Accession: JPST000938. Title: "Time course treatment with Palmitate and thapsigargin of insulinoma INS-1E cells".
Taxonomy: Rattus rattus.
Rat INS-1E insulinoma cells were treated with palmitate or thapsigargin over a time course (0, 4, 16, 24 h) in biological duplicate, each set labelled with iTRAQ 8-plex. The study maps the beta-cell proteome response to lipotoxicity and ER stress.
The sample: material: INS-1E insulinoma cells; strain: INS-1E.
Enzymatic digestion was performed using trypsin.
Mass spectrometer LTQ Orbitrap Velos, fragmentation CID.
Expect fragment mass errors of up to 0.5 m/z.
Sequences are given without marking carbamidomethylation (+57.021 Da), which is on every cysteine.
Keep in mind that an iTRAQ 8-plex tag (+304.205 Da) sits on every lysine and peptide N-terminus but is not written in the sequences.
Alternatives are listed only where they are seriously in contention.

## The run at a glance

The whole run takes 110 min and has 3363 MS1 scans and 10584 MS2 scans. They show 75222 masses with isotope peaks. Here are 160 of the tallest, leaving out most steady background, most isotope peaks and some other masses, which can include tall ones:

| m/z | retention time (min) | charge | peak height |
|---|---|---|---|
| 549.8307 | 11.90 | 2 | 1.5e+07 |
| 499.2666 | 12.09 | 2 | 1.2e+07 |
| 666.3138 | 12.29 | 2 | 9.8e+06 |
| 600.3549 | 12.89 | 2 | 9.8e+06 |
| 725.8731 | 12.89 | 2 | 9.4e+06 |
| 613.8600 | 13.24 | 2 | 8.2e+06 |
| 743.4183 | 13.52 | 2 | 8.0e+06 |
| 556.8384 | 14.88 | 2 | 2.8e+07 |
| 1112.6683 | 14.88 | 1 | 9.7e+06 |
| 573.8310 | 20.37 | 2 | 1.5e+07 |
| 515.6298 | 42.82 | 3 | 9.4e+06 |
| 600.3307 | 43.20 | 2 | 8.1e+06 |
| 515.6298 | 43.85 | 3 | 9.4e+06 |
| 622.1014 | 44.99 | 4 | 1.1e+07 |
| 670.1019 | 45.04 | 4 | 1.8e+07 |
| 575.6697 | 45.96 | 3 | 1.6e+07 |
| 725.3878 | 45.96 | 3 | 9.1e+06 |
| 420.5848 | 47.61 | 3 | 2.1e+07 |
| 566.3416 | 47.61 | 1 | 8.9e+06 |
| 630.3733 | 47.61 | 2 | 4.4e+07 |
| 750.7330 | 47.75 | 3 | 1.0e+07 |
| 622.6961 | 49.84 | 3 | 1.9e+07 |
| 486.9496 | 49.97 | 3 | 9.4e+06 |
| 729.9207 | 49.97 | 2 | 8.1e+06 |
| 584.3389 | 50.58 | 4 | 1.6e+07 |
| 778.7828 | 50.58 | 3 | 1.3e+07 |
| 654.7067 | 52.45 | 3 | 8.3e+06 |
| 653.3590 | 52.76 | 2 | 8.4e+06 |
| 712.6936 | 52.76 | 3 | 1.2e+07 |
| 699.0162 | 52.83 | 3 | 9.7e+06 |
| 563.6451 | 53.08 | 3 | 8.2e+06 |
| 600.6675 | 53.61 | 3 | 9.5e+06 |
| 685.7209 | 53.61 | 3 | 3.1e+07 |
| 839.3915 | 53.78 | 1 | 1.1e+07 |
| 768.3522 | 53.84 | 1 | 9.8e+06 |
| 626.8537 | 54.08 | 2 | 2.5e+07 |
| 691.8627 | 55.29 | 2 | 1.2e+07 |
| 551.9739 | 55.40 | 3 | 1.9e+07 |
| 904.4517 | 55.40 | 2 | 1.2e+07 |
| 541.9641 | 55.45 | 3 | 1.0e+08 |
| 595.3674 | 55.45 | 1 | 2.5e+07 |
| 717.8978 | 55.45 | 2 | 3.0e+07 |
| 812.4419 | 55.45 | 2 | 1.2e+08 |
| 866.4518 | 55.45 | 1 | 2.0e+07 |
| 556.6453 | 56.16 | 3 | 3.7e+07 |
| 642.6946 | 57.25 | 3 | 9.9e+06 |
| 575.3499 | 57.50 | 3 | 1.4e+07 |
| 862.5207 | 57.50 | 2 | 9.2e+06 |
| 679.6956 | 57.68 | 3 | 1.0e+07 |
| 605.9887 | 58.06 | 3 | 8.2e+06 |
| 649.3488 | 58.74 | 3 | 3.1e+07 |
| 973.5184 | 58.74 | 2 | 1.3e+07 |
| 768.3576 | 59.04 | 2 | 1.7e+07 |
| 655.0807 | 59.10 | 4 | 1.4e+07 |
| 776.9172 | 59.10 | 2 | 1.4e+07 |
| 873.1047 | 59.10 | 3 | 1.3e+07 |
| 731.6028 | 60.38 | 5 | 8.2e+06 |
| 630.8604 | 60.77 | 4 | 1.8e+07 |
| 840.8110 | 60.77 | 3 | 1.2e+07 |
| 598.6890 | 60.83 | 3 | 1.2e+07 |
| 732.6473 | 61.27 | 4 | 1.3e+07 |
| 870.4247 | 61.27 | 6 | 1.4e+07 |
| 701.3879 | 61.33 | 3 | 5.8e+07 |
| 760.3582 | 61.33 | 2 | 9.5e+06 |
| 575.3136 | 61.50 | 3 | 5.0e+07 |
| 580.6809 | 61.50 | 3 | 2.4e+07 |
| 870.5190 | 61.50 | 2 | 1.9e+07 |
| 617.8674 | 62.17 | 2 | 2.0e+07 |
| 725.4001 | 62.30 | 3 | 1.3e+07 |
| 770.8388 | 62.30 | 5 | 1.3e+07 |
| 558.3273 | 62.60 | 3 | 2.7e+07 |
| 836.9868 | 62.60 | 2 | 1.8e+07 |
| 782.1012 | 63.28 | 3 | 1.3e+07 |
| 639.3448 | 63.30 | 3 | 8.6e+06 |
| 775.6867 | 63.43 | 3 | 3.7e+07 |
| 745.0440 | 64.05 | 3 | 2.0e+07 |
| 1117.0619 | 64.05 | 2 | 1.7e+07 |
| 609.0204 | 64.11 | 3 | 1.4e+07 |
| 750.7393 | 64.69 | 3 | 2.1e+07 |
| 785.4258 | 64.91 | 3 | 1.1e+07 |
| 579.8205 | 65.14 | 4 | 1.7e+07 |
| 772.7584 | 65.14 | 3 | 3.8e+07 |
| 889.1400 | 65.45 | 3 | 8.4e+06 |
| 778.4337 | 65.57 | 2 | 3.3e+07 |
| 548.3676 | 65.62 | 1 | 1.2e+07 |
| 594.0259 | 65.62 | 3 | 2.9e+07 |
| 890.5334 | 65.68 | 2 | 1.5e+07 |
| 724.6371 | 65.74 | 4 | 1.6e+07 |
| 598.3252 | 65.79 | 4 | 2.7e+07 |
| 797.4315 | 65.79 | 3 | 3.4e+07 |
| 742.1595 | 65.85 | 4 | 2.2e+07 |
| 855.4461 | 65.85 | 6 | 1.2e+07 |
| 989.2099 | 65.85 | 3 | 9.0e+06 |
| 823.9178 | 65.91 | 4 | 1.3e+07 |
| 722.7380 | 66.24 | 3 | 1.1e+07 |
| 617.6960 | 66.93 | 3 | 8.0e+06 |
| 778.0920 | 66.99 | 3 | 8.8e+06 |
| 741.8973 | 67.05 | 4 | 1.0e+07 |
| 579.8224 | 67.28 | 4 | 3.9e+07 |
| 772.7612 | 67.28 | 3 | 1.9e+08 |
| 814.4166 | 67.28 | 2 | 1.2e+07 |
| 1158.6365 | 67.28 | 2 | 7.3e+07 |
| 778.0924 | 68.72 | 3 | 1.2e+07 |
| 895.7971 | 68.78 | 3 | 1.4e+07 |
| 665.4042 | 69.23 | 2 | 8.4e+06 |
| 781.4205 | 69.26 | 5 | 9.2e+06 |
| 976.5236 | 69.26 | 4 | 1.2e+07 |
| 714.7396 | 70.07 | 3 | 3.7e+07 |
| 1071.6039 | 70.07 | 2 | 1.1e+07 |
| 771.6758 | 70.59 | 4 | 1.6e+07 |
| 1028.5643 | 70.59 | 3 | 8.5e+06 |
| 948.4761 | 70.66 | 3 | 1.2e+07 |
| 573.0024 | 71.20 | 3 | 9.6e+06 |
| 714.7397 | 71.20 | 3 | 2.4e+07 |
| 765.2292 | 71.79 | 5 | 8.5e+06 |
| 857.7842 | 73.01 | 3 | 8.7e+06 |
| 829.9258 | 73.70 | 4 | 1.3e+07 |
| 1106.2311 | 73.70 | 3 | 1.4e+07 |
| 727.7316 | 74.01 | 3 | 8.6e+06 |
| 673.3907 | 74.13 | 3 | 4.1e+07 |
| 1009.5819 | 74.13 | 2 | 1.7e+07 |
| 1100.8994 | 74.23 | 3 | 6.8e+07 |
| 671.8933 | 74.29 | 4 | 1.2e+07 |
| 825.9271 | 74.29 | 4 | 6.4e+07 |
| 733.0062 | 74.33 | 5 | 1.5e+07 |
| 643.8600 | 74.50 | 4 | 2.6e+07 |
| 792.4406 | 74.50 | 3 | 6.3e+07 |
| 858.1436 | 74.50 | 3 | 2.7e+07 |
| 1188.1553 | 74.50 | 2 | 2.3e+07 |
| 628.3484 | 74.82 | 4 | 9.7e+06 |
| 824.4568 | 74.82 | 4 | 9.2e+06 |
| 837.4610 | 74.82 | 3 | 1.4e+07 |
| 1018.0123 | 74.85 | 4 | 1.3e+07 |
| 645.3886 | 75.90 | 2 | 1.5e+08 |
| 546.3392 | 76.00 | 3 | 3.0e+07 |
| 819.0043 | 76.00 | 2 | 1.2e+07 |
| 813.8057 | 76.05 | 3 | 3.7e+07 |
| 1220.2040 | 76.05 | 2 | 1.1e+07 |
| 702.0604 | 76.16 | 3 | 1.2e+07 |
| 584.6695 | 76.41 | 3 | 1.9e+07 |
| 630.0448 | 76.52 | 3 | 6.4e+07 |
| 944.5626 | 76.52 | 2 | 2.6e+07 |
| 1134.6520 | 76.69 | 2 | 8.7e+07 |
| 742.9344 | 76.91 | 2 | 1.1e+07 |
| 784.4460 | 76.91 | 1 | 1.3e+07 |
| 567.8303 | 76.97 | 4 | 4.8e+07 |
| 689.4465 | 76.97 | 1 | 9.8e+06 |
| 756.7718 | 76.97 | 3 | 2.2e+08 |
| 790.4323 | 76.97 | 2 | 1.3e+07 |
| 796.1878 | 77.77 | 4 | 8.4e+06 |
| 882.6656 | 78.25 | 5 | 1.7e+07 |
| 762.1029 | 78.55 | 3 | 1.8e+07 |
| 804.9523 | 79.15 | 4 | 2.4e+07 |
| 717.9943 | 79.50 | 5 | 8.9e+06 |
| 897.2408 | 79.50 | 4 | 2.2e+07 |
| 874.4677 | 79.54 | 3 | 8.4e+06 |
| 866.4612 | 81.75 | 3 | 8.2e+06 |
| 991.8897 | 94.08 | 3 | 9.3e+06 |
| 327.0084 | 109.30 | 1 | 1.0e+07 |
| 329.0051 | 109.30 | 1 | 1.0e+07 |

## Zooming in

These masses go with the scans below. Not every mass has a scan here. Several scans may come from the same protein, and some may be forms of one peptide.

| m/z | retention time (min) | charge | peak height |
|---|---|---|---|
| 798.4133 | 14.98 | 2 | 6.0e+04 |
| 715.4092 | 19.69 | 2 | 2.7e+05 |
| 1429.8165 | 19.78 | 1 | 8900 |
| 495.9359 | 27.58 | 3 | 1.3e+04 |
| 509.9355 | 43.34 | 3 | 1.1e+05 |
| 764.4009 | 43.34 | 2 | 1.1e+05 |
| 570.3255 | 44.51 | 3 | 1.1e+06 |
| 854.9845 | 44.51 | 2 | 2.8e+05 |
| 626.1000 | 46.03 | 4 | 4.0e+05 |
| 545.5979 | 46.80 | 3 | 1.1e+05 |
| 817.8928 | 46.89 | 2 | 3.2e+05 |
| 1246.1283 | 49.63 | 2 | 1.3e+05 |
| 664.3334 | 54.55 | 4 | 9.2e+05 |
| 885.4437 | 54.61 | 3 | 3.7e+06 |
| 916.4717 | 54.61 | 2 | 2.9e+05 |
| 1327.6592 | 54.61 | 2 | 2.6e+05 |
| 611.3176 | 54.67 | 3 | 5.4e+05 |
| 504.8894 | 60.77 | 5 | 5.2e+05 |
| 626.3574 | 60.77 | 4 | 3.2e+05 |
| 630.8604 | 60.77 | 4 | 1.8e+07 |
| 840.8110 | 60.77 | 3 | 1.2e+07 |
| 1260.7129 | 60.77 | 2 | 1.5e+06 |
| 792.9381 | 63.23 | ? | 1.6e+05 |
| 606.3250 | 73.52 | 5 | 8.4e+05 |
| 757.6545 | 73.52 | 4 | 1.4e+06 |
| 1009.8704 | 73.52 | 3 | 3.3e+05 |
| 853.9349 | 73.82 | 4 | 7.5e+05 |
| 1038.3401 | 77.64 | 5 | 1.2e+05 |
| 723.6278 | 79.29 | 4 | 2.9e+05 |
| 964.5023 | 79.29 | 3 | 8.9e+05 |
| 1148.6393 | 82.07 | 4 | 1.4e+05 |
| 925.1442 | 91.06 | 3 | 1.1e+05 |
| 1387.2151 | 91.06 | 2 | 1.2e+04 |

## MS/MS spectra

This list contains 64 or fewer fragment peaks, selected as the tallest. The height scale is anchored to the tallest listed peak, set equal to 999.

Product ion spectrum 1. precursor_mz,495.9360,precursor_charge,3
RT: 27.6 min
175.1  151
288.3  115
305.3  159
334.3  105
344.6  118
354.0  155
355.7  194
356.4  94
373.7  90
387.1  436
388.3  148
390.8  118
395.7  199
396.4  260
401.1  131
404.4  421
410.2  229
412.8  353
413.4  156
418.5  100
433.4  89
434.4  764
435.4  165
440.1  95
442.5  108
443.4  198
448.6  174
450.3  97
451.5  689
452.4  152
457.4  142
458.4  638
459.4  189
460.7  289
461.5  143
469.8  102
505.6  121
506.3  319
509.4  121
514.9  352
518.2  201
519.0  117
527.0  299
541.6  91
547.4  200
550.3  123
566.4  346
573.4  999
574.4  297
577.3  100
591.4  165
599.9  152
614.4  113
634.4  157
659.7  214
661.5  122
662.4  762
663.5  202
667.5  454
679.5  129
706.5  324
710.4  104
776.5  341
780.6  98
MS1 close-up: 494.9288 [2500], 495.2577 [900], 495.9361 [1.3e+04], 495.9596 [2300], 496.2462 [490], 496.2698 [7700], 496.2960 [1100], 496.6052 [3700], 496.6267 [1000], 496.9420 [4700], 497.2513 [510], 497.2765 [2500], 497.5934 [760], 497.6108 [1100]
Ranking: {"EIDNHDAVLR": "99%"}
Source protein: Beta-galactoside alpha-2,6-sialyltransferase 1 (St6gal1, P13721, Rattus norvegicus)
Fragment assignments:
y1 175.1
y2 288.3
y6 2+ 355.7
y7 2+ 412.8
b1 434.4
b1 13C 435.4
b5 2+ 457.4
y4 458.4
y4 13C 459.4
b6 2+ 514.9
y9 2+ 527.0
b2 547.4
b7 2+ 550.3
y5 573.4
y5 13C 574.4
b8 2+ 599.9
a3 634.4
b3 662.4
b3 13C 663.5
y6 710.4
b4 776.5

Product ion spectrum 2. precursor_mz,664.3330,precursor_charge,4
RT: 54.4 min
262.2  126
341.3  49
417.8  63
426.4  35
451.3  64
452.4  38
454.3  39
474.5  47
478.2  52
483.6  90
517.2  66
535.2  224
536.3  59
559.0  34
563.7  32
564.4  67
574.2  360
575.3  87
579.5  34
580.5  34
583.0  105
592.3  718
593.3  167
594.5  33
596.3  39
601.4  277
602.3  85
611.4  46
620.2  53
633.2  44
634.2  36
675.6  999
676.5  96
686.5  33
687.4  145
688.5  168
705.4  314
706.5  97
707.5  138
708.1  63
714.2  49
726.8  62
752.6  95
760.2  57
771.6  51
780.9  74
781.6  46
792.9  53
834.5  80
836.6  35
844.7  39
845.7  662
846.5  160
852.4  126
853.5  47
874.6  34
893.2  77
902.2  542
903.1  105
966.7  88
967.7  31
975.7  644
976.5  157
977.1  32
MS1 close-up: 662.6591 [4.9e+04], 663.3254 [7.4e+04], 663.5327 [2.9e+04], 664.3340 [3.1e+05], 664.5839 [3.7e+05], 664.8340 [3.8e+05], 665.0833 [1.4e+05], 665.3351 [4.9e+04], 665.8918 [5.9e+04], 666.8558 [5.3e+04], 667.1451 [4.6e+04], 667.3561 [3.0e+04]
Ranking: {"YLNRDPTGQP[Oxidation]GGELMLGGTDSR": "60%", "YLNRDPTGQPGGELM[Oxidation]LGGTDSR": "40%"}
Source protein: Cathepsin D (Ctsd, P24268, Rattus norvegicus)
Fragment assignments, assuming the first:
y2 262.2
y4 478.2
y5-H2O 517.2
y5 535.2
y5 13C 536.3
y6-H2O 574.2
b7 2+ 583.0
y6 592.3
y6 13C 593.3
b8 2+ 611.4
b9 2+ 675.6
y7-H2O 687.4
y7 705.4
y7 13C 706.5
b4-NH3 834.5
y18 2+ 902.2
b15-H2O 2+ or b5 966.7
b15 2+ 975.7

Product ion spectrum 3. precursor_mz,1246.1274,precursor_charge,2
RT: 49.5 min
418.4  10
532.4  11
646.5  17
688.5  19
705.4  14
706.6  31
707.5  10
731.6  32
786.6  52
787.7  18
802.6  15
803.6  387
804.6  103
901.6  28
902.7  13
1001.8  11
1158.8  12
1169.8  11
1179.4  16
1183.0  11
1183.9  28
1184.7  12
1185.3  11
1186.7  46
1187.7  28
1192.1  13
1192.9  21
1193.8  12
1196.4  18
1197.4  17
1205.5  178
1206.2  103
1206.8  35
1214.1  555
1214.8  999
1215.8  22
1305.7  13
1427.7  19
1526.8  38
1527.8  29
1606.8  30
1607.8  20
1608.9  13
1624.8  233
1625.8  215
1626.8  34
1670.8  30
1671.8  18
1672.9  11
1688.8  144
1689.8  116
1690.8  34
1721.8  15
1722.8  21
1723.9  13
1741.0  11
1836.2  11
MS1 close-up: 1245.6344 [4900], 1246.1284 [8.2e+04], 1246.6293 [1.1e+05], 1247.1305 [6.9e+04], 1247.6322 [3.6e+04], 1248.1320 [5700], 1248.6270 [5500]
Ranking: {"LNRDPTGQP[Oxidation]GGELMLGGTDSR": "65%", "LNRDPTGQPGGELM[Oxidation]LGGTDSR": "35%"}
Source protein: Cathepsin D (Ctsd, P24268, Rattus norvegicus)
Fragment assignments, assuming the first:
y7 705.4
b4-NH3 786.6
b4-NH3 13C 787.7
b4 803.6
b4 13C 804.6
b8 1186.7
b8 13C 1187.7
y17-H2O 1670.8
y17 1688.8
y17 13C 1689.8

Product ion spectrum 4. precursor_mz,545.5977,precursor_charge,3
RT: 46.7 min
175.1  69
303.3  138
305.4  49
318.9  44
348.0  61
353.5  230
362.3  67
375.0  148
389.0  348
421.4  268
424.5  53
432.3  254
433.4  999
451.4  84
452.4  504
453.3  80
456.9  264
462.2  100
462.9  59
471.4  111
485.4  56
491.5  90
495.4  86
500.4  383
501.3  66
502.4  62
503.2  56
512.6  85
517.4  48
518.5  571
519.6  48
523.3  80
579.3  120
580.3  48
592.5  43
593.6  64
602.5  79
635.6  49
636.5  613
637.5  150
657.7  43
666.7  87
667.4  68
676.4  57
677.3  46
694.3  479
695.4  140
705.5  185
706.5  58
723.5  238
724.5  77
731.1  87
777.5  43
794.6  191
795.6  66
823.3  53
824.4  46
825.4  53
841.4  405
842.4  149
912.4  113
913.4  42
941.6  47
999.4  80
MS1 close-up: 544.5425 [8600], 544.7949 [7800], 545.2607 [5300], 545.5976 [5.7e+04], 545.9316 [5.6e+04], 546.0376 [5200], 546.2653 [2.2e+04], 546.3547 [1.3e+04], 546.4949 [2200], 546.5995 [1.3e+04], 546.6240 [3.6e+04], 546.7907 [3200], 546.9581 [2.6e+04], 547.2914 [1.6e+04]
Ranking: {"FALSAM[Oxidation]DM[Oxidation]EQR": "99%"}
Source protein: Glutaminase kidney isoform, mitochondrial (Gls, P13264, Rattus norvegicus)
Fragment assignments:
y1 175.1
y2 303.3
b5-H2O 2+ 389.0
y6 2+ 421.4
y3 432.3
b1 452.4
b1 13C 453.3
y7 2+ 456.9
b6 2+ 471.4
y8-H2O 2+ 491.5
a2 495.4
y8 2+ 500.4
b2 523.3
y4 579.3
y4 13C 580.3
y10 2+ 592.5
b8 2+ 602.5
b3 636.5
b3 13C 637.5
b9 2+ 666.7
y5-H2O 676.4
y5 694.3
y5 13C 695.4
b4-H2O 705.5
b4-H2O 13C 706.5
b4 723.5
b4 13C 724.5
b10 2+ 731.1
b5 794.6
b5 13C 795.6
y6 841.4
y6 13C 842.4
y7 912.4
y7 13C 913.4
b6 941.6
y8 999.4

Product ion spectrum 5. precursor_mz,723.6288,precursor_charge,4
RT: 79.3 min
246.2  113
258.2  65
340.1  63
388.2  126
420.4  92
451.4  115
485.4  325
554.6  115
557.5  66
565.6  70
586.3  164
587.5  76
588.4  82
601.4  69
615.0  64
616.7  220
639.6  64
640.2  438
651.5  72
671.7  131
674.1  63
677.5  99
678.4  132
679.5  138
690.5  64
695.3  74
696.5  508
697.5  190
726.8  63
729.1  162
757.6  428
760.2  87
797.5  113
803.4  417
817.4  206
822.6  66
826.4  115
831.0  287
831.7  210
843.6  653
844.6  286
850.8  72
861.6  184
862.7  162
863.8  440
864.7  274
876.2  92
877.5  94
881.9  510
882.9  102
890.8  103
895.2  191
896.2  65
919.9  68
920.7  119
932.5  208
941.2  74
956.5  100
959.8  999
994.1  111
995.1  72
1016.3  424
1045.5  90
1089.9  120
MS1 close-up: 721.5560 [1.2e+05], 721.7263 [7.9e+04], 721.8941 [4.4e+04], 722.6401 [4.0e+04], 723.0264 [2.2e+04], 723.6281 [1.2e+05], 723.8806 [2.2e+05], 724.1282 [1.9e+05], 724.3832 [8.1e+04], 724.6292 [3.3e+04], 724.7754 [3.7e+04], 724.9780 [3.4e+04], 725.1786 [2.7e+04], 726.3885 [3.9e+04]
Ranking: {"NRAQPLEDLDGFQELFQTPAAAR": "99%"}
Source protein: Marker of proliferation Ki-67 (Mki67, D4A0Y6, Rattus norvegicus)
Fragment assignments:
y2 246.2
y4 388.2
y5 485.4
y6 586.3
y6 13C 587.5
b8 2+ 615.0
y11 2+ 616.7
b9 2+ 671.7
b10 2+ 729.1
b11 2+ 757.6
b12 2+ 831.0
y8-H2O or a5 843.6
y8 861.6
b13 2+ 895.2
b14 2+ 959.8
b15 2+ 1016.3
b16 2+ 1089.9

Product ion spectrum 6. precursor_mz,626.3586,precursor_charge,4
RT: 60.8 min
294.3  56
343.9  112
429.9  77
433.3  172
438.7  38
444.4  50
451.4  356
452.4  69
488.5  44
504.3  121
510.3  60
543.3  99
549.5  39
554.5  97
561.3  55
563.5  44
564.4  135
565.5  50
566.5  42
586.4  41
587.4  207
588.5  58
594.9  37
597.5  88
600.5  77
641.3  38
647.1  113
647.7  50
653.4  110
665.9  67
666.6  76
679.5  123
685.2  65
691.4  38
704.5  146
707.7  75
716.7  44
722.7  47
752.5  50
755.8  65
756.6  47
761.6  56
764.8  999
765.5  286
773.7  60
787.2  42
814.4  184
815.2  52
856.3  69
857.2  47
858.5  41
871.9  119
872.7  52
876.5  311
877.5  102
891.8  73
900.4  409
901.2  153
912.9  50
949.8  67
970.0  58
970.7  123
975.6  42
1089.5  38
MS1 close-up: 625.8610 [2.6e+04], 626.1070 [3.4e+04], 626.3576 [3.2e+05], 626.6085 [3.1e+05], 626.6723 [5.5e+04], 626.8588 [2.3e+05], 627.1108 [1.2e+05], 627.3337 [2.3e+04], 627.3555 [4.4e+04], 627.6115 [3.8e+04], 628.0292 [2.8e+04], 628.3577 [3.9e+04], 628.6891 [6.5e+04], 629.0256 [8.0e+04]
Ranking: {"QATVGDVNT[Dehydrated]DRPGLLDLK": "65%", "QATVGDVNTD[Dehydrated]RPGLLDLK": "15%"}
Source protein: Acyl-CoA-binding protein (Dbi, P11030, Rattus norvegicus)
Fragment assignments, assuming the first:
b1 433.3
y1 451.4
y1 13C 452.4
b2 504.3
y12 3+ 543.3
y2 564.4
y2 13C 565.5
y9 2+ 665.9
y3 679.5
b4 704.5
b5 761.6
y11 2+ 764.8
y12 2+ 814.4
b6-H2O 858.5
y13 2+ 871.9
b6 876.5
b6 13C 877.5
y14 2+ 900.4
b7 975.6

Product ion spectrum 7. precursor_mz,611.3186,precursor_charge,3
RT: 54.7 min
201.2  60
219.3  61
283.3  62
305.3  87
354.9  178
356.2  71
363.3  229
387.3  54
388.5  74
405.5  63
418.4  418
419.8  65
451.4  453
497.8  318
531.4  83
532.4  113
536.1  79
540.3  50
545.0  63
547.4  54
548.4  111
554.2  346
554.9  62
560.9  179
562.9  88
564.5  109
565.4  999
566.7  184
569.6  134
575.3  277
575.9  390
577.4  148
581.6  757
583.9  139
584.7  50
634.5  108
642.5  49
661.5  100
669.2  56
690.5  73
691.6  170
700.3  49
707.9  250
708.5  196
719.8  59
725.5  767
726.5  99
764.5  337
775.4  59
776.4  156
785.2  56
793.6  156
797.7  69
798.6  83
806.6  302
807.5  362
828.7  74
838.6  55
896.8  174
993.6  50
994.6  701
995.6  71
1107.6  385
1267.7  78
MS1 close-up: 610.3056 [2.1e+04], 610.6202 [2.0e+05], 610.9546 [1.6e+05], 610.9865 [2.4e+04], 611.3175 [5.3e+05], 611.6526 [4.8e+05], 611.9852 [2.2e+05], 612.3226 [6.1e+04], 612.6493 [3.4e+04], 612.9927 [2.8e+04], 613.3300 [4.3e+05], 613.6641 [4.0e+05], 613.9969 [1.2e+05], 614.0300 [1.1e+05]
Ranking: {"INEDW[Dioxidation]LCNK": "90%"}
Source protein: RNA-binding protein 10 (Rbm10, P70501, Rattus norvegicus)
Fragment assignments:
y2 2+ 283.3
y3 2+ 363.3
b1 418.4
y4 2+ 419.8
y1 451.4
b5 2+ 497.8
b2 532.4
y2-H2O 547.4
y2-NH3 548.4
b6 2+ 554.2
y2 565.4
y6-H2O 2+ 577.4
b7 2+ 634.5
b3 661.5
b8 2+ 691.6
y8 2+ 707.9
y3 725.5
y3 13C 726.5
b4 776.4
y4 838.6
b5 994.6
b5 13C 995.6
b6 1107.6
b7 1267.7

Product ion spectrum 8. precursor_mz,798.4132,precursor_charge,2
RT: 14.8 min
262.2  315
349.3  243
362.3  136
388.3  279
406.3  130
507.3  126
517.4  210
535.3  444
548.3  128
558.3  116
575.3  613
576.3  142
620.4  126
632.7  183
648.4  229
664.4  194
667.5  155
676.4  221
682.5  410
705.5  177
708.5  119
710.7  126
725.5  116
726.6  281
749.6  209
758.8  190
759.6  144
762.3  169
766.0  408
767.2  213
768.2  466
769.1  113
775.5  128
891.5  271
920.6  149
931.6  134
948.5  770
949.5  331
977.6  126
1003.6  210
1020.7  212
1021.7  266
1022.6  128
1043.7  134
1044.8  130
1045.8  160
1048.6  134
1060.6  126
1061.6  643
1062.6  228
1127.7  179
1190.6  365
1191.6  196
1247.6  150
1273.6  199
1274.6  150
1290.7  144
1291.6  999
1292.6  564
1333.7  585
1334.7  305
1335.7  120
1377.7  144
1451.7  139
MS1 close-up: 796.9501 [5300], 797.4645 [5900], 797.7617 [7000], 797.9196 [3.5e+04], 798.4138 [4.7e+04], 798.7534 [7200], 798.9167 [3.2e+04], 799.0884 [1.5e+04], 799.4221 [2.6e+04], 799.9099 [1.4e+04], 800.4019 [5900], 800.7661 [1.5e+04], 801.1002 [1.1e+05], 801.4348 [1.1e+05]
Ranking: {"TELGSQTPESSR": "99%"}
Source protein: KAT8 regulatory NSL complex subunit 2 (Kansl2, Q6AY70, Rattus norvegicus)
Fragment assignments:
y2 262.2
y3 349.3
b1 406.3
a2 507.3
b2-H2O 517.4
b2 535.3
y5-NH3 558.3
y5 575.3
y5 13C 576.3
a3 620.4
b3 648.4
y6 676.4
b4 705.5
y8 891.5
b6 920.6
y9 948.5
y9 13C 949.5
b7-H2O 1003.6
b7 1021.7
b7 13C 1022.6
y10 1061.6
y10 13C 1062.6
y11 1190.6
y11 13C 1191.6
b9 1247.6

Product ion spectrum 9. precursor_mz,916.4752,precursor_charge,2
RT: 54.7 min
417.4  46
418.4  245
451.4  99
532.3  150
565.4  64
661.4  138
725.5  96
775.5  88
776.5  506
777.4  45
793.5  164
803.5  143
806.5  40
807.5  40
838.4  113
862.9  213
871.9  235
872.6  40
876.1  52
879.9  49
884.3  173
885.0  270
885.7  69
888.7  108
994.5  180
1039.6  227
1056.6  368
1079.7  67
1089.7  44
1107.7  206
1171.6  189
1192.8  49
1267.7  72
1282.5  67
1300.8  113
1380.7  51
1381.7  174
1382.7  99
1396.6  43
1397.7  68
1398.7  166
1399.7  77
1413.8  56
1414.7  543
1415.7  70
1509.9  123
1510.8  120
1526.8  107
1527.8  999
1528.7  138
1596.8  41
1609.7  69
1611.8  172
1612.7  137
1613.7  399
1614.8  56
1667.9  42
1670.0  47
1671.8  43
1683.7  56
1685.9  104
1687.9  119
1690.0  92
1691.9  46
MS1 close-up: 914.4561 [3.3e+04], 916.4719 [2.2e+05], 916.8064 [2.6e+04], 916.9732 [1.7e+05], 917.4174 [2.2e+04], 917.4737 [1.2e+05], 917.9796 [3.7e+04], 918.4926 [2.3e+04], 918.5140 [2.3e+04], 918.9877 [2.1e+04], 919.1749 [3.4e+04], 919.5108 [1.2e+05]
Same neutral mass as scan 7, at another charge and at about the same time. Recurring here: scan 7's b4, b5, b6, b7, y1, y2, y3 and y4.
Ranking: {"INEDW[Dioxidation]LCNK": "90%"}
Source protein: RNA-binding protein 10 (Rbm10, P70501, Rattus norvegicus)
Fragment assignments:
b1 418.4
y1 451.4
b2 532.3
y2 565.4
b3 661.4
y3 725.5
b4 776.5
b4 13C 777.4
y4 838.4
b5 994.5
y5-NH3 1039.6
y5 1056.6
a6 1079.7
b6-H2O 1089.7
b6 1107.7
y6 1171.6
b7 1267.7
y7 1300.8
b8 1381.7
b8 13C 1382.7
y8-H2O 1396.6
y8-NH3 1397.7
y8 1414.7
y8 13C 1415.7

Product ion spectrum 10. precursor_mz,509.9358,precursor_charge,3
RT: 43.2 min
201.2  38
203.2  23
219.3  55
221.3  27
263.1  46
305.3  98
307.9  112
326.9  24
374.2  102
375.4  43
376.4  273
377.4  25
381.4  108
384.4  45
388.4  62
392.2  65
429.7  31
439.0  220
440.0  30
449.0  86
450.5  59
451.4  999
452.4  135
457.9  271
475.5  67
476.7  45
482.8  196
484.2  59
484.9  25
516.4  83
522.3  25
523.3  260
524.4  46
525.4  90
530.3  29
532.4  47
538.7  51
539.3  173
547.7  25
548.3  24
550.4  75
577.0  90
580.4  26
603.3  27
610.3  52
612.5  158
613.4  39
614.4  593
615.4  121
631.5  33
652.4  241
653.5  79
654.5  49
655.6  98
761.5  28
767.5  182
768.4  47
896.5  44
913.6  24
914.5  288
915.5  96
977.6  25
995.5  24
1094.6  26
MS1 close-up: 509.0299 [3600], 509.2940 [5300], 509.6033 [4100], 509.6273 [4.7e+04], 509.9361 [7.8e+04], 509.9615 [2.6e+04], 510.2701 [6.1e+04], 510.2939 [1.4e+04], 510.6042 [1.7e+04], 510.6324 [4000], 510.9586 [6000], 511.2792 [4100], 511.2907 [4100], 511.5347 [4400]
Ranking: {"AFEDM[Oxidation]YK": "99%"}
Source protein: Tudor domain-containing protein 7 (Tdrd7, Q9R1R4, Rattus norvegicus)
Fragment assignments:
y2 2+ 307.9
b1 376.4
b1 13C 377.4
y3 2+ 381.4
b4 2+ 384.4
y4 2+ 439.0
b5-H2O 2+ 449.0
y1 451.4
y1 13C 452.4
b5 2+ 457.9
b2 523.3
b2 13C 524.4
b6-H2O 2+ 530.3
b6 2+ 539.3
y6 2+ 577.0
y2 614.4
y2 13C 615.4
b3 652.4
b3 13C 653.5
y3 761.5
b4 767.5
b4 13C 768.4
b5-H2O 896.5
b5 914.5
b5 13C 915.5

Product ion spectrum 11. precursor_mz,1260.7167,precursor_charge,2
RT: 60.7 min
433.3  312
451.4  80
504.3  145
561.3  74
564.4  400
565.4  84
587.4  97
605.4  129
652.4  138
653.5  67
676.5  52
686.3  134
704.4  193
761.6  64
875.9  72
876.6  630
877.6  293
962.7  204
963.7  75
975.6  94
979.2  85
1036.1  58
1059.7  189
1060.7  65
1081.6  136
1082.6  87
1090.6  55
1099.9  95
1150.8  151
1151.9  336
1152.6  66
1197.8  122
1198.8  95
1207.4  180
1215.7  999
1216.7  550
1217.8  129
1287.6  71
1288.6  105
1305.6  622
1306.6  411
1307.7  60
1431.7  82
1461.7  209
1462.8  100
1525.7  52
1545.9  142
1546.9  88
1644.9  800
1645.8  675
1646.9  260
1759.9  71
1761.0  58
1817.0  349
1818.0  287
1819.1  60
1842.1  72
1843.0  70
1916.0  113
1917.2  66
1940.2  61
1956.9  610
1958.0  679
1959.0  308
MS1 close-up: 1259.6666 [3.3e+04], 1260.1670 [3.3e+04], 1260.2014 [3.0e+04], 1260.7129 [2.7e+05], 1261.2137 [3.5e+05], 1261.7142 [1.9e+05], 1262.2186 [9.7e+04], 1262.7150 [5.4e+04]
Ranking: {"QATVGDVNTDRPGLLDLK": "99%"}
Source protein: Acyl-CoA-binding protein (Dbi, P11030, Rattus norvegicus)
Fragment assignments:
b1 433.3
y1 451.4
b2 504.3
y2 564.4
y2 13C 565.4
b3-H2O 587.4
b3 605.4
a4 676.5
b4-H2O 686.3
b4 704.4
b6 876.6
b6 13C 877.6
y6 962.7
y6 13C 963.7
b7 975.6
b16 2+ 979.2
y7 1059.7
y7 13C 1060.7
y8-H2O 1197.8
y8-H2O 13C 1198.8
y8 1215.7
y8 13C 1216.7
b10-H2O 1287.6
b10-NH3 1288.6
b10 1305.6
b10 13C 1306.6
y10 1431.7
b11 1461.7
b11 13C 1462.8
y11 1545.9
y11 13C 1546.9
y12 1644.9
y12 13C 1645.8
y13 1759.9
y13 13C 1761.0
y14 1817.0
y14 13C 1818.0
b15 1842.1
b15 13C 1843.0
y15 1916.0
y15 13C 1917.2
b16 1956.9
b16 13C 1958.0

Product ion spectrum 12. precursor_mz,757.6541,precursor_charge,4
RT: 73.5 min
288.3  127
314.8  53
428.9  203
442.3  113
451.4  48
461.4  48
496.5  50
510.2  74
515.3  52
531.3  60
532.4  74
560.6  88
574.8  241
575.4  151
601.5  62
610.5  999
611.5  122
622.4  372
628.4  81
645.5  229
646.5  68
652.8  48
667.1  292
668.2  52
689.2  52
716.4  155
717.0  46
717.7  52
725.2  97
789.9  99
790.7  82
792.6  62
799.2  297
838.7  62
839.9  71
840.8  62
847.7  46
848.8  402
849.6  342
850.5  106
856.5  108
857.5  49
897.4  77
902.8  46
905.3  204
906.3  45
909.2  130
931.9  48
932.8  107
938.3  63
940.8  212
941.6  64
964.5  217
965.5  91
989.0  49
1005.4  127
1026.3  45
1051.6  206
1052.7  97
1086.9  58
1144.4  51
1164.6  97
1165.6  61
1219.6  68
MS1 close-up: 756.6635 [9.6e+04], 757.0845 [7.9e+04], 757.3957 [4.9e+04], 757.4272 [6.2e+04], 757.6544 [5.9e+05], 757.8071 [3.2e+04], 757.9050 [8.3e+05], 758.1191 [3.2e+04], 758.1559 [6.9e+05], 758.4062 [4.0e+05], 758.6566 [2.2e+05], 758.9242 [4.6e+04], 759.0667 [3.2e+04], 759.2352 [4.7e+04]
Ranking: {"HGEIDYEAIVKLSDGFNGADLR": "99%"}
Source protein: 26S proteasome regulatory subunit 10B (Psmc6, A6KDZ6, Rattus norvegicus)
Fragment assignments:
y2 288.3
b3 2+ 314.8
b5 2+ 428.9
b1 442.3
y5 531.3
b8 2+ 610.5
b11 3+ 622.4
b3 628.4
y6 645.5
y6 13C 646.5
b9 2+ 667.1
b10 2+ 716.4
y17 3+ 725.2
y12 2+ 799.2
y13 2+ 848.8
b5 856.5
b5 13C 857.5
y14 2+ 905.3
b11 2+ 932.8
y15 2+ 940.8
y9 964.5
y9 13C 965.5
y16 2+ 1005.4
y10 1051.6
y10 13C 1052.7
y18 2+ 1144.4
y11 1164.6
y11 13C 1165.6
b8 1219.6

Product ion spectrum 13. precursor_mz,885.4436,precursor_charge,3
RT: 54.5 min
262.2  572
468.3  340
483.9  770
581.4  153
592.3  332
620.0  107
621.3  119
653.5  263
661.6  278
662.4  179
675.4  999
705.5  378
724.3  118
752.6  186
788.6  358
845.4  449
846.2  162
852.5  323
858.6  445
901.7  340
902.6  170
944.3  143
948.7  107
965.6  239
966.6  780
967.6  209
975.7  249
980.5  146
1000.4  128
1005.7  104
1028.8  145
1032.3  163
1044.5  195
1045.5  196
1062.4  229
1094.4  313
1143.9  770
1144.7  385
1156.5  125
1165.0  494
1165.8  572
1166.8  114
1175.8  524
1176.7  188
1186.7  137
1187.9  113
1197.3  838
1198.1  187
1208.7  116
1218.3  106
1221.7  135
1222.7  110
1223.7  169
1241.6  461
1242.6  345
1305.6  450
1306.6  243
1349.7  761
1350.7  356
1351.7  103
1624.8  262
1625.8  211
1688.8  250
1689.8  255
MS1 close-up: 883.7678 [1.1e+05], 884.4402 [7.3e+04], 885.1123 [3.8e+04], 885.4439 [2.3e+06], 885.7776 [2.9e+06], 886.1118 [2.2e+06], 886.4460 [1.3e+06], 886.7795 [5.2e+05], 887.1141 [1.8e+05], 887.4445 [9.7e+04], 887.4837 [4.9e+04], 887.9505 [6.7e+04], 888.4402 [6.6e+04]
Ranking: {"YLNRDPTGQPGGELM[Oxidation]LGGTDSR": "99%"}
Source protein: Cathepsin D (Ctsd, P24268, Rattus norvegicus)
Fragment assignments:
y2 262.2
b1 468.3
b5 2+ 483.9
b2 581.4
y6 592.3
y13 2+ 653.5
b9 2+ 675.4
y7 705.5
b11 2+ 752.6
b13 2+ or y17 2+ 845.4
y8 852.5
b5-H2O or y9-NH3 948.7
y9 965.6
b5 966.6
b5 13C 967.6
b15 2+ 975.7
y19 2+ 980.5
b16 2+ 1032.3
b6-H2O 1045.5
y21 2+ or y10 1094.4
b20 2+ 1197.3
y12 1208.7
b8 1221.7
b8 13C 1222.7
y13 1305.6
y13 13C 1306.6
b9 1349.7
b9 13C 1350.7
y17 1688.8

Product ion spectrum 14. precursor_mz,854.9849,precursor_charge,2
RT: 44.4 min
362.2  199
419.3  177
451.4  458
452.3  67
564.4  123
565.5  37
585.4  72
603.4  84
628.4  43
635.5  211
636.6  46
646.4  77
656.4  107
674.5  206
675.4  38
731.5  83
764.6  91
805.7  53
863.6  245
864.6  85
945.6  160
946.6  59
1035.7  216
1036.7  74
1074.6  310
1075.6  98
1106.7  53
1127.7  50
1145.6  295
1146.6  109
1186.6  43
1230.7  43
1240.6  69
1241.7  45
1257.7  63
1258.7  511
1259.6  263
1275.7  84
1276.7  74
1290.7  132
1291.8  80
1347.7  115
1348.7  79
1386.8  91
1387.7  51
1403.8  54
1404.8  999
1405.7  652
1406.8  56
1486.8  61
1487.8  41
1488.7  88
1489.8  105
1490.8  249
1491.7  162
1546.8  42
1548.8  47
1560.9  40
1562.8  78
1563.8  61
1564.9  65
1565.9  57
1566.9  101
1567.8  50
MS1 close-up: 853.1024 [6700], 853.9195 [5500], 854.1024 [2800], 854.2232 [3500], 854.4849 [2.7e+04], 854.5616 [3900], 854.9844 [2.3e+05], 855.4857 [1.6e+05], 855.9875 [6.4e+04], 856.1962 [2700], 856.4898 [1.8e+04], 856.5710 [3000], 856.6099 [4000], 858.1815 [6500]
Ranking: {"GGPSAGDVEAIK": "99%"}
Source protein: Small nuclear ribonucleoprotein polypeptide A' (Snrpa1, A0A8I6AMZ5, Rattus norvegicus)
Fragment assignments:
b1 362.2
b2 419.3
y1 451.4
y1 13C 452.3
y2 564.4
y2 13C 565.5
b4-H2O 585.4
b4 603.4
y3 635.5
y3 13C 636.6
a5 646.4
b5-H2O 656.4
b5 674.5
b5 13C 675.4
b6 731.5
y4 764.6
y5 863.6
y5 13C 864.6
b8 945.6
b8 13C 946.6
y7 1035.7
y7 13C 1036.7
b9 1074.6
b9 13C 1075.6
y8 1106.7
b10-H2O 1127.7
b10 1145.6
b10 13C 1146.6
a11 1230.7
b11-H2O 1240.6
b11 1258.7
b11 13C 1259.6
y10 1290.7
y10 13C 1291.8
y11 1347.7
y11 13C 1348.7

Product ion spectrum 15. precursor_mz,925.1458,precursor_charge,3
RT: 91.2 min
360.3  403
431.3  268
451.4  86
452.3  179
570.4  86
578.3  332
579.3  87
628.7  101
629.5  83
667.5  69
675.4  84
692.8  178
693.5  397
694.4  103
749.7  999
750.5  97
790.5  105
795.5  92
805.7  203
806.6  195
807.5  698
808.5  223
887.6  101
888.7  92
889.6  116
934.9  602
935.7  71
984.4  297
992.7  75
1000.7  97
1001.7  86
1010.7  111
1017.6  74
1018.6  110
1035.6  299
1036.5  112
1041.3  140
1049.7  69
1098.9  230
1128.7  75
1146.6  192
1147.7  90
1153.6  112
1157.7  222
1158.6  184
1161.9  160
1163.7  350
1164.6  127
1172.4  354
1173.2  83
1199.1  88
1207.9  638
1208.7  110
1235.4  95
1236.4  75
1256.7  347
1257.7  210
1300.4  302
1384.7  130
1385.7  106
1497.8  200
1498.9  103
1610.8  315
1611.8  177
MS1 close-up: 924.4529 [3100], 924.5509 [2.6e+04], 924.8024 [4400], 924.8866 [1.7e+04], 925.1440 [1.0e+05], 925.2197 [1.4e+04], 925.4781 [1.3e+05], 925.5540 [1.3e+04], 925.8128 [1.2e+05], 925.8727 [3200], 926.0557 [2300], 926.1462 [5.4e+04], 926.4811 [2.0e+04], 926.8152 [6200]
Ranking: {"FSQQQSFVQLLQEVNDFAGQR": "99%"}
Source protein: Cdc42-interacting protein 4 (Trip10, P97531, Rattus norvegicus)
Fragment assignments:
y3 360.3
y4 431.3
b1 452.3
y5 578.3
y5 13C 579.3
b3 667.5
y6-H2O 675.4
y6 693.5
y6 13C 694.4
b10 2+ 749.7
y7-NH3 790.5
b4 795.5
y7 807.5
y7 13C 808.5
b13 2+ 934.9
b14 2+ 984.4
b6-H2O 992.7
b6 1010.7
y9-H2O 1017.6
y9-NH3 1018.6
y9 1035.6
y9 13C 1036.5
b15 2+ 1041.3
b16 2+ 1098.9
y10-NH3 1146.6
y10-NH3 13C 1147.7
b7 1157.7
b7 13C 1158.6
y20 2+ 1161.9
y10 1163.7
y10 13C 1164.6
b17 2+ 1172.4
b18 2+ 1207.9
b8 1256.7
b8 13C 1257.7
b20 2+ 1300.4
b9 1384.7
b9 13C 1385.7
b10 1497.8
b10 13C 1498.9
b11 1610.8
b11 13C 1611.8

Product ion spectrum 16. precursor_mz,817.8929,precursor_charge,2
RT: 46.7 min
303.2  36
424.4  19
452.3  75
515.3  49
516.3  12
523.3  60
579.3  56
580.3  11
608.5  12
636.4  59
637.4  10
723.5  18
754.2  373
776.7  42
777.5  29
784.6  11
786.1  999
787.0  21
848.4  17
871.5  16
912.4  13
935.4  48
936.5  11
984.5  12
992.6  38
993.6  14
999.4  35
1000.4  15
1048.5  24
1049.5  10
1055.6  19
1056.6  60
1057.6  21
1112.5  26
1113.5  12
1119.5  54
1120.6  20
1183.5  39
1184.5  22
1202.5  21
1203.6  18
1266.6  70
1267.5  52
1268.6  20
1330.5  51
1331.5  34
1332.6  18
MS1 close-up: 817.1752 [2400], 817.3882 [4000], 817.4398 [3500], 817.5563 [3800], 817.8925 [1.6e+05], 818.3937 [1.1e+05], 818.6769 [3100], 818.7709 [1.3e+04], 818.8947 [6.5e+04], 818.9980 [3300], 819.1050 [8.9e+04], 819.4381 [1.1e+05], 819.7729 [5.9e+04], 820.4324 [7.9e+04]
Same neutral mass as scan 4, in a different charge state and at about the same time. Shared peaks include scan 4's b1, b2, b3, y2, y4 and y8.
Ranking: {"FALSAM[Oxidation]DM[Oxidation]EQR": "99%"}
Source protein: Glutaminase kidney isoform, mitochondrial (Gls, P13264, Rattus norvegicus)
Fragment assignments:
y2 303.2
b1 452.3
b2 523.3
y4 579.3
y4 13C 580.3
b3 636.4
b3 13C 637.4
b5-NH3 777.5
y8 999.4
y8 13C 1000.4
b7 1056.6
b7 13C 1057.6
y9 1112.5
y9 13C 1113.5
y10 1183.5
y10 13C 1184.5

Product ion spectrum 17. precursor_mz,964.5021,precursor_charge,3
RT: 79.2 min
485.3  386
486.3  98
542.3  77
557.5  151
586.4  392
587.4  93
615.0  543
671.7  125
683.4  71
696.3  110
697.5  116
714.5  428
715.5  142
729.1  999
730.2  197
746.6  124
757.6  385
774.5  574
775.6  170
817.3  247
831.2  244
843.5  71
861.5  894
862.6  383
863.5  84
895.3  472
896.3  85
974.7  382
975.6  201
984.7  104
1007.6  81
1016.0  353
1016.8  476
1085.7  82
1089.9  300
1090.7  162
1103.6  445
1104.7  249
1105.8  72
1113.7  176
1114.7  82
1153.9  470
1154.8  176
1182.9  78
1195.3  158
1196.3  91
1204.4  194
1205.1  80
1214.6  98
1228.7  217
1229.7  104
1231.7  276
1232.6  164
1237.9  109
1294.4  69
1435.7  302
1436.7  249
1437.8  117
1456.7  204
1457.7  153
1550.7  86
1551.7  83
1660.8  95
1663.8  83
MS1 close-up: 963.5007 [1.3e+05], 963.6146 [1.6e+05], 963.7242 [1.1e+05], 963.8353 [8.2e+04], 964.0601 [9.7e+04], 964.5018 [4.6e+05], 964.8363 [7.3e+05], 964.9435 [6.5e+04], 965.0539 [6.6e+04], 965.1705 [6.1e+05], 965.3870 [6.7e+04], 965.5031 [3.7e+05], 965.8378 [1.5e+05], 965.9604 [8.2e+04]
Same neutral mass as scan 5, at another charge and at about the same time. The peaks in common include scan 5's b11 2+, b12 2+, b13 2+, b15 2+, b16 2+, y5, y6 and y8.
Ranking: {"NRAQPLEDLDGFQELFQTPAAAR": "99%"}
Source protein: Marker of proliferation Ki-67 (Mki67, D4A0Y6, Rattus norvegicus)
Fragment assignments:
y5 485.3
y5 13C 486.3
b7 2+ or b2-H2O 557.5
y6 586.4
y6 13C 587.4
b8 2+ 615.0
b9 2+ 671.7
y7-H2O 696.3
y7-NH3 697.5
y7 714.5
y7 13C 715.5
b10 2+ 729.1
b11 2+ 757.6
b4 774.5
b4 13C 775.6
b12 2+ 831.2
y8-H2O 843.5
y8 861.5
y8 13C 862.6
b13 2+ 895.3
y9 974.7
y9 13C 975.6
b6 984.7
b15 2+ 1016.0
b16 2+ 1089.9
y10 1103.6
y10 13C 1104.7
b7 1113.7
b7 13C 1114.7
b17 2+ 1153.9
b18-H2O 2+ 1195.3
b18 2+ 1204.4
y11-NH3 1214.6
b8 1228.7
b8 13C 1229.7
y11 1231.7
y11 13C 1232.6
y13 1435.7
y13 13C 1436.7
b10 1456.7
b10 13C 1457.7
y14 1550.7
y14 13C 1551.7
b12 1660.8
y15 1663.8

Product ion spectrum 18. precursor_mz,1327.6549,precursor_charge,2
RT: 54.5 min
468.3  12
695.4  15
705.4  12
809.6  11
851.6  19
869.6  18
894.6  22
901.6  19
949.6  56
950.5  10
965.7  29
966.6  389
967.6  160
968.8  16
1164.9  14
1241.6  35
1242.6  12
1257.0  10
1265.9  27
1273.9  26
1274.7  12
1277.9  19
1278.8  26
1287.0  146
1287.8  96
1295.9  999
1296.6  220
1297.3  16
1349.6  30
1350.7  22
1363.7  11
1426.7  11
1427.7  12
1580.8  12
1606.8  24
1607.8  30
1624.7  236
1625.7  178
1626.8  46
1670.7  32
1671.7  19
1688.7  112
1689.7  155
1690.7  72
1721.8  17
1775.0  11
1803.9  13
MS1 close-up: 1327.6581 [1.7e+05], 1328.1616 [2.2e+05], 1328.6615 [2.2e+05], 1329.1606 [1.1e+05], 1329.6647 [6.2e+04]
The same neutral mass as scan 13, in a different charge state and at about the same time. A modification may sit on another residue here, which would move the fragments between the two sites. Shared peaks include scan 13's b5, b9 and y17.
Ranking: {"YLNRDPTGQP[Oxidation]GGELMLGGTDSR": "55%", "YLNRDPTGQPGGELM[Oxidation]LGGTDSR": "35%"}
Source protein: Cathepsin D (Ctsd, P24268, Rattus norvegicus)
Fragment assignments, assuming the first:
b5 966.6
b5 13C 967.6
b9 1349.6
b9 13C 1350.7
y17-H2O 1670.7
y17 1688.7

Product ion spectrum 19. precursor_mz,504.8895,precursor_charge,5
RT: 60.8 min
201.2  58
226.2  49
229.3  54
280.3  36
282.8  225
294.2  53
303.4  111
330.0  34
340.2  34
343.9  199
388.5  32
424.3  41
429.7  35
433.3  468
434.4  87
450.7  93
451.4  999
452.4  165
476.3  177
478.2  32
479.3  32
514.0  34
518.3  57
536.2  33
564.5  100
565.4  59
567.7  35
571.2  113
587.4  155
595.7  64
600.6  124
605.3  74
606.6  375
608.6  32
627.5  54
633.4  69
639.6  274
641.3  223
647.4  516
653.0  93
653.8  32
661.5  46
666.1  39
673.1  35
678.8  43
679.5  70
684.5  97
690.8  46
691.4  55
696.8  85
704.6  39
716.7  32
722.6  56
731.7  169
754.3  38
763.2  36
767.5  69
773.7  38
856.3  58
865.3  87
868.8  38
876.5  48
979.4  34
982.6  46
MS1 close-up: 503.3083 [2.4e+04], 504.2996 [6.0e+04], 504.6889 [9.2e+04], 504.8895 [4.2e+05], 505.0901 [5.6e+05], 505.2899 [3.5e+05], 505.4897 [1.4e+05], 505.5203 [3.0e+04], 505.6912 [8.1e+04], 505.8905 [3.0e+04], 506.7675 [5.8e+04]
The same neutral mass as scan 11, in a different charge state and at about the same time. Shared peaks include scan 11's b1, b3, b4, b6, y1 and y2.
Ranking: {"QATVGDVNTDRPGLLDLK": "99%"}
Source protein: Acyl-CoA-binding protein (Dbi, P11030, Rattus norvegicus)
Fragment assignments:
y1 2+ 226.2
y2 2+ 282.8
b3 2+ 303.4
b1 433.3
y1 451.4
y1 13C 452.4
a2 476.3
y2 564.5
b3 605.3
y14 3+ 606.6
y15 3+ 639.6
y3-H2O 661.5
y9 2+ 666.1
y3 679.5
y17 3+ 696.8
b4 704.6
y10 2+ 716.7
b11 2+ 731.7
b14 2+ 865.3
b6 876.5

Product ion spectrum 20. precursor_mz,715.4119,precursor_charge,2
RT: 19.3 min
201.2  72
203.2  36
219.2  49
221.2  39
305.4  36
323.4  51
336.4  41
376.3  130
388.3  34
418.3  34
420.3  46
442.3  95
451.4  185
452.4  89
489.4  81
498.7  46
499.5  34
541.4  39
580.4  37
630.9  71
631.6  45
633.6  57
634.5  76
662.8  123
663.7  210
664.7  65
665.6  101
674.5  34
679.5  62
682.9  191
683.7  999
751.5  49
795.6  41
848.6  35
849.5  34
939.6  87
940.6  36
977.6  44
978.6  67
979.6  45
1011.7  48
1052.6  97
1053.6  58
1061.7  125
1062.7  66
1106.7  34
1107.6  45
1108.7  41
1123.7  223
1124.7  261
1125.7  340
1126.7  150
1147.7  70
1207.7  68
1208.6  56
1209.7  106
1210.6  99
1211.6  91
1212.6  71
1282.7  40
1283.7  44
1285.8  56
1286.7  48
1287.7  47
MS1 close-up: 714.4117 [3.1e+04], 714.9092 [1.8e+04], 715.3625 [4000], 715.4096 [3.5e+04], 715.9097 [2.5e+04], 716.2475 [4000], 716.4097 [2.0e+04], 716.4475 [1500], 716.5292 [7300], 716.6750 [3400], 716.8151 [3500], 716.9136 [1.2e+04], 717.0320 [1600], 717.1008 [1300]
Ranking: {"M[Oxidation]EVAVEK": "90%"}
Source protein: RING-type E3 ubiquitin transferase (Trim24, A6IEQ8, Rattus norvegicus)
Fragment assignments:
y1 451.4
y2 580.4
y3 679.5
b4 751.5
y6 978.6

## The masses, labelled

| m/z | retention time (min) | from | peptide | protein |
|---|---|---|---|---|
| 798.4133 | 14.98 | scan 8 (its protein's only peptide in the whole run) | TELGSQTPESSR | Kansl2 (rests on one peptide) |
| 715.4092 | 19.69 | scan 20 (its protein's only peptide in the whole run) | M[Oxidation]EVAVEK | Trim24 (rests on one peptide) |
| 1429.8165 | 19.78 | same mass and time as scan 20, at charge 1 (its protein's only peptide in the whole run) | M[Oxidation]EVAVEK | Trim24 (rests on one peptide) |
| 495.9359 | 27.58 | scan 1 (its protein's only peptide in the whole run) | EIDNHDAVLR | St6gal1 (rests on one peptide) |
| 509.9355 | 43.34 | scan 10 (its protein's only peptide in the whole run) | AFEDM[Oxidation]YK | Tdrd7 (rests on one peptide) |
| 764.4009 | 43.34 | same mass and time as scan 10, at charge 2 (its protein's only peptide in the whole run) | AFEDM[Oxidation]YK | Tdrd7 (rests on one peptide) |
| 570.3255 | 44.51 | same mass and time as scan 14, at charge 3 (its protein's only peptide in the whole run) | GGPSAGDVEAIK | Snrpa1 (rests on one peptide) |
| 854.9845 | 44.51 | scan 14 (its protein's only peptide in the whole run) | GGPSAGDVEAIK | Snrpa1 (rests on one peptide) |
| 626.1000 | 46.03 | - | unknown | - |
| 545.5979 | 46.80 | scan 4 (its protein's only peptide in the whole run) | FALSAM[Oxidation]DM[Oxidation]EQR | Gls (rests on one peptide) |
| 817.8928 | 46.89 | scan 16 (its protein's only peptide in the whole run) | FALSAM[Oxidation]DM[Oxidation]EQR | Gls (rests on one peptide) |
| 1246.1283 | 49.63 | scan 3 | LNRDPTGQP[Oxidation]GGELMLGGTDSR (site uncertain) | Ctsd |
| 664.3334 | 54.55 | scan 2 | YLNRDPTGQP[Oxidation]GGELMLGGTDSR (site uncertain) | Ctsd |
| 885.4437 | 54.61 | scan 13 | YLNRDPTGQPGGELM[Oxidation]LGGTDSR | Ctsd |
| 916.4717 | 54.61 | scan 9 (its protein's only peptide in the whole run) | INEDW[Dioxidation]LCNK | Rbm10 (rests on one peptide) |
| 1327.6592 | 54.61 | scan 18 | YLNRDPTGQP[Oxidation]GGELMLGGTDSR (site uncertain) | Ctsd |
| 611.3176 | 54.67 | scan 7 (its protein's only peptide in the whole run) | INEDW[Dioxidation]LCNK | Rbm10 (rests on one peptide) |
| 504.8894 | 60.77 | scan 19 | QATVGDVNTDRPGLLDLK | Dbi |
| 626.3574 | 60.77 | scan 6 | QATVGDVNT[Dehydrated]DRPGLLDLK (site uncertain) | Dbi |
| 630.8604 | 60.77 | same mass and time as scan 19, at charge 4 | QATVGDVNTDRPGLLDLK | Dbi |
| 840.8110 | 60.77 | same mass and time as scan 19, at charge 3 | QATVGDVNTDRPGLLDLK | Dbi |
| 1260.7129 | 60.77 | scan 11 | QATVGDVNTDRPGLLDLK | Dbi |
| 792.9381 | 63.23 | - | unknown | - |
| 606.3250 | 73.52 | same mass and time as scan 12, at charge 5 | HGEIDYEAIVKLSDGFNGADLR | Psmc6 |
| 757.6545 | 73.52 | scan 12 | HGEIDYEAIVKLSDGFNGADLR | Psmc6 |
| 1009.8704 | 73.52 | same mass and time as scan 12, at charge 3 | HGEIDYEAIVKLSDGFNGADLR | Psmc6 |
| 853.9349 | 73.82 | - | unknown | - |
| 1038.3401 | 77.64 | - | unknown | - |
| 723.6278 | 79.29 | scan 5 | NRAQPLEDLDGFQELFQTPAAAR | Mki67 |
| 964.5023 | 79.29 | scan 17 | NRAQPLEDLDGFQELFQTPAAAR | Mki67 |
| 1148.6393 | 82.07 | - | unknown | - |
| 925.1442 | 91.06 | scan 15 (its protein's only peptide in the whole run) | FSQQQSFVQLLQEVNDFAGQR | Trip10 (rests on one peptide) |
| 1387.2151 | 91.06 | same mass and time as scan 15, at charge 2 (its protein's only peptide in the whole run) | FSQQQSFVQLLQEVNDFAGQR | Trip10 (rests on one peptide) |

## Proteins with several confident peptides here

- Scans 2, 3, 13 and 18: 2 peptides of Cathepsin D (Ctsd, P24268, Rattus norvegicus). These scans cover residues 227-248 of its 407 residues.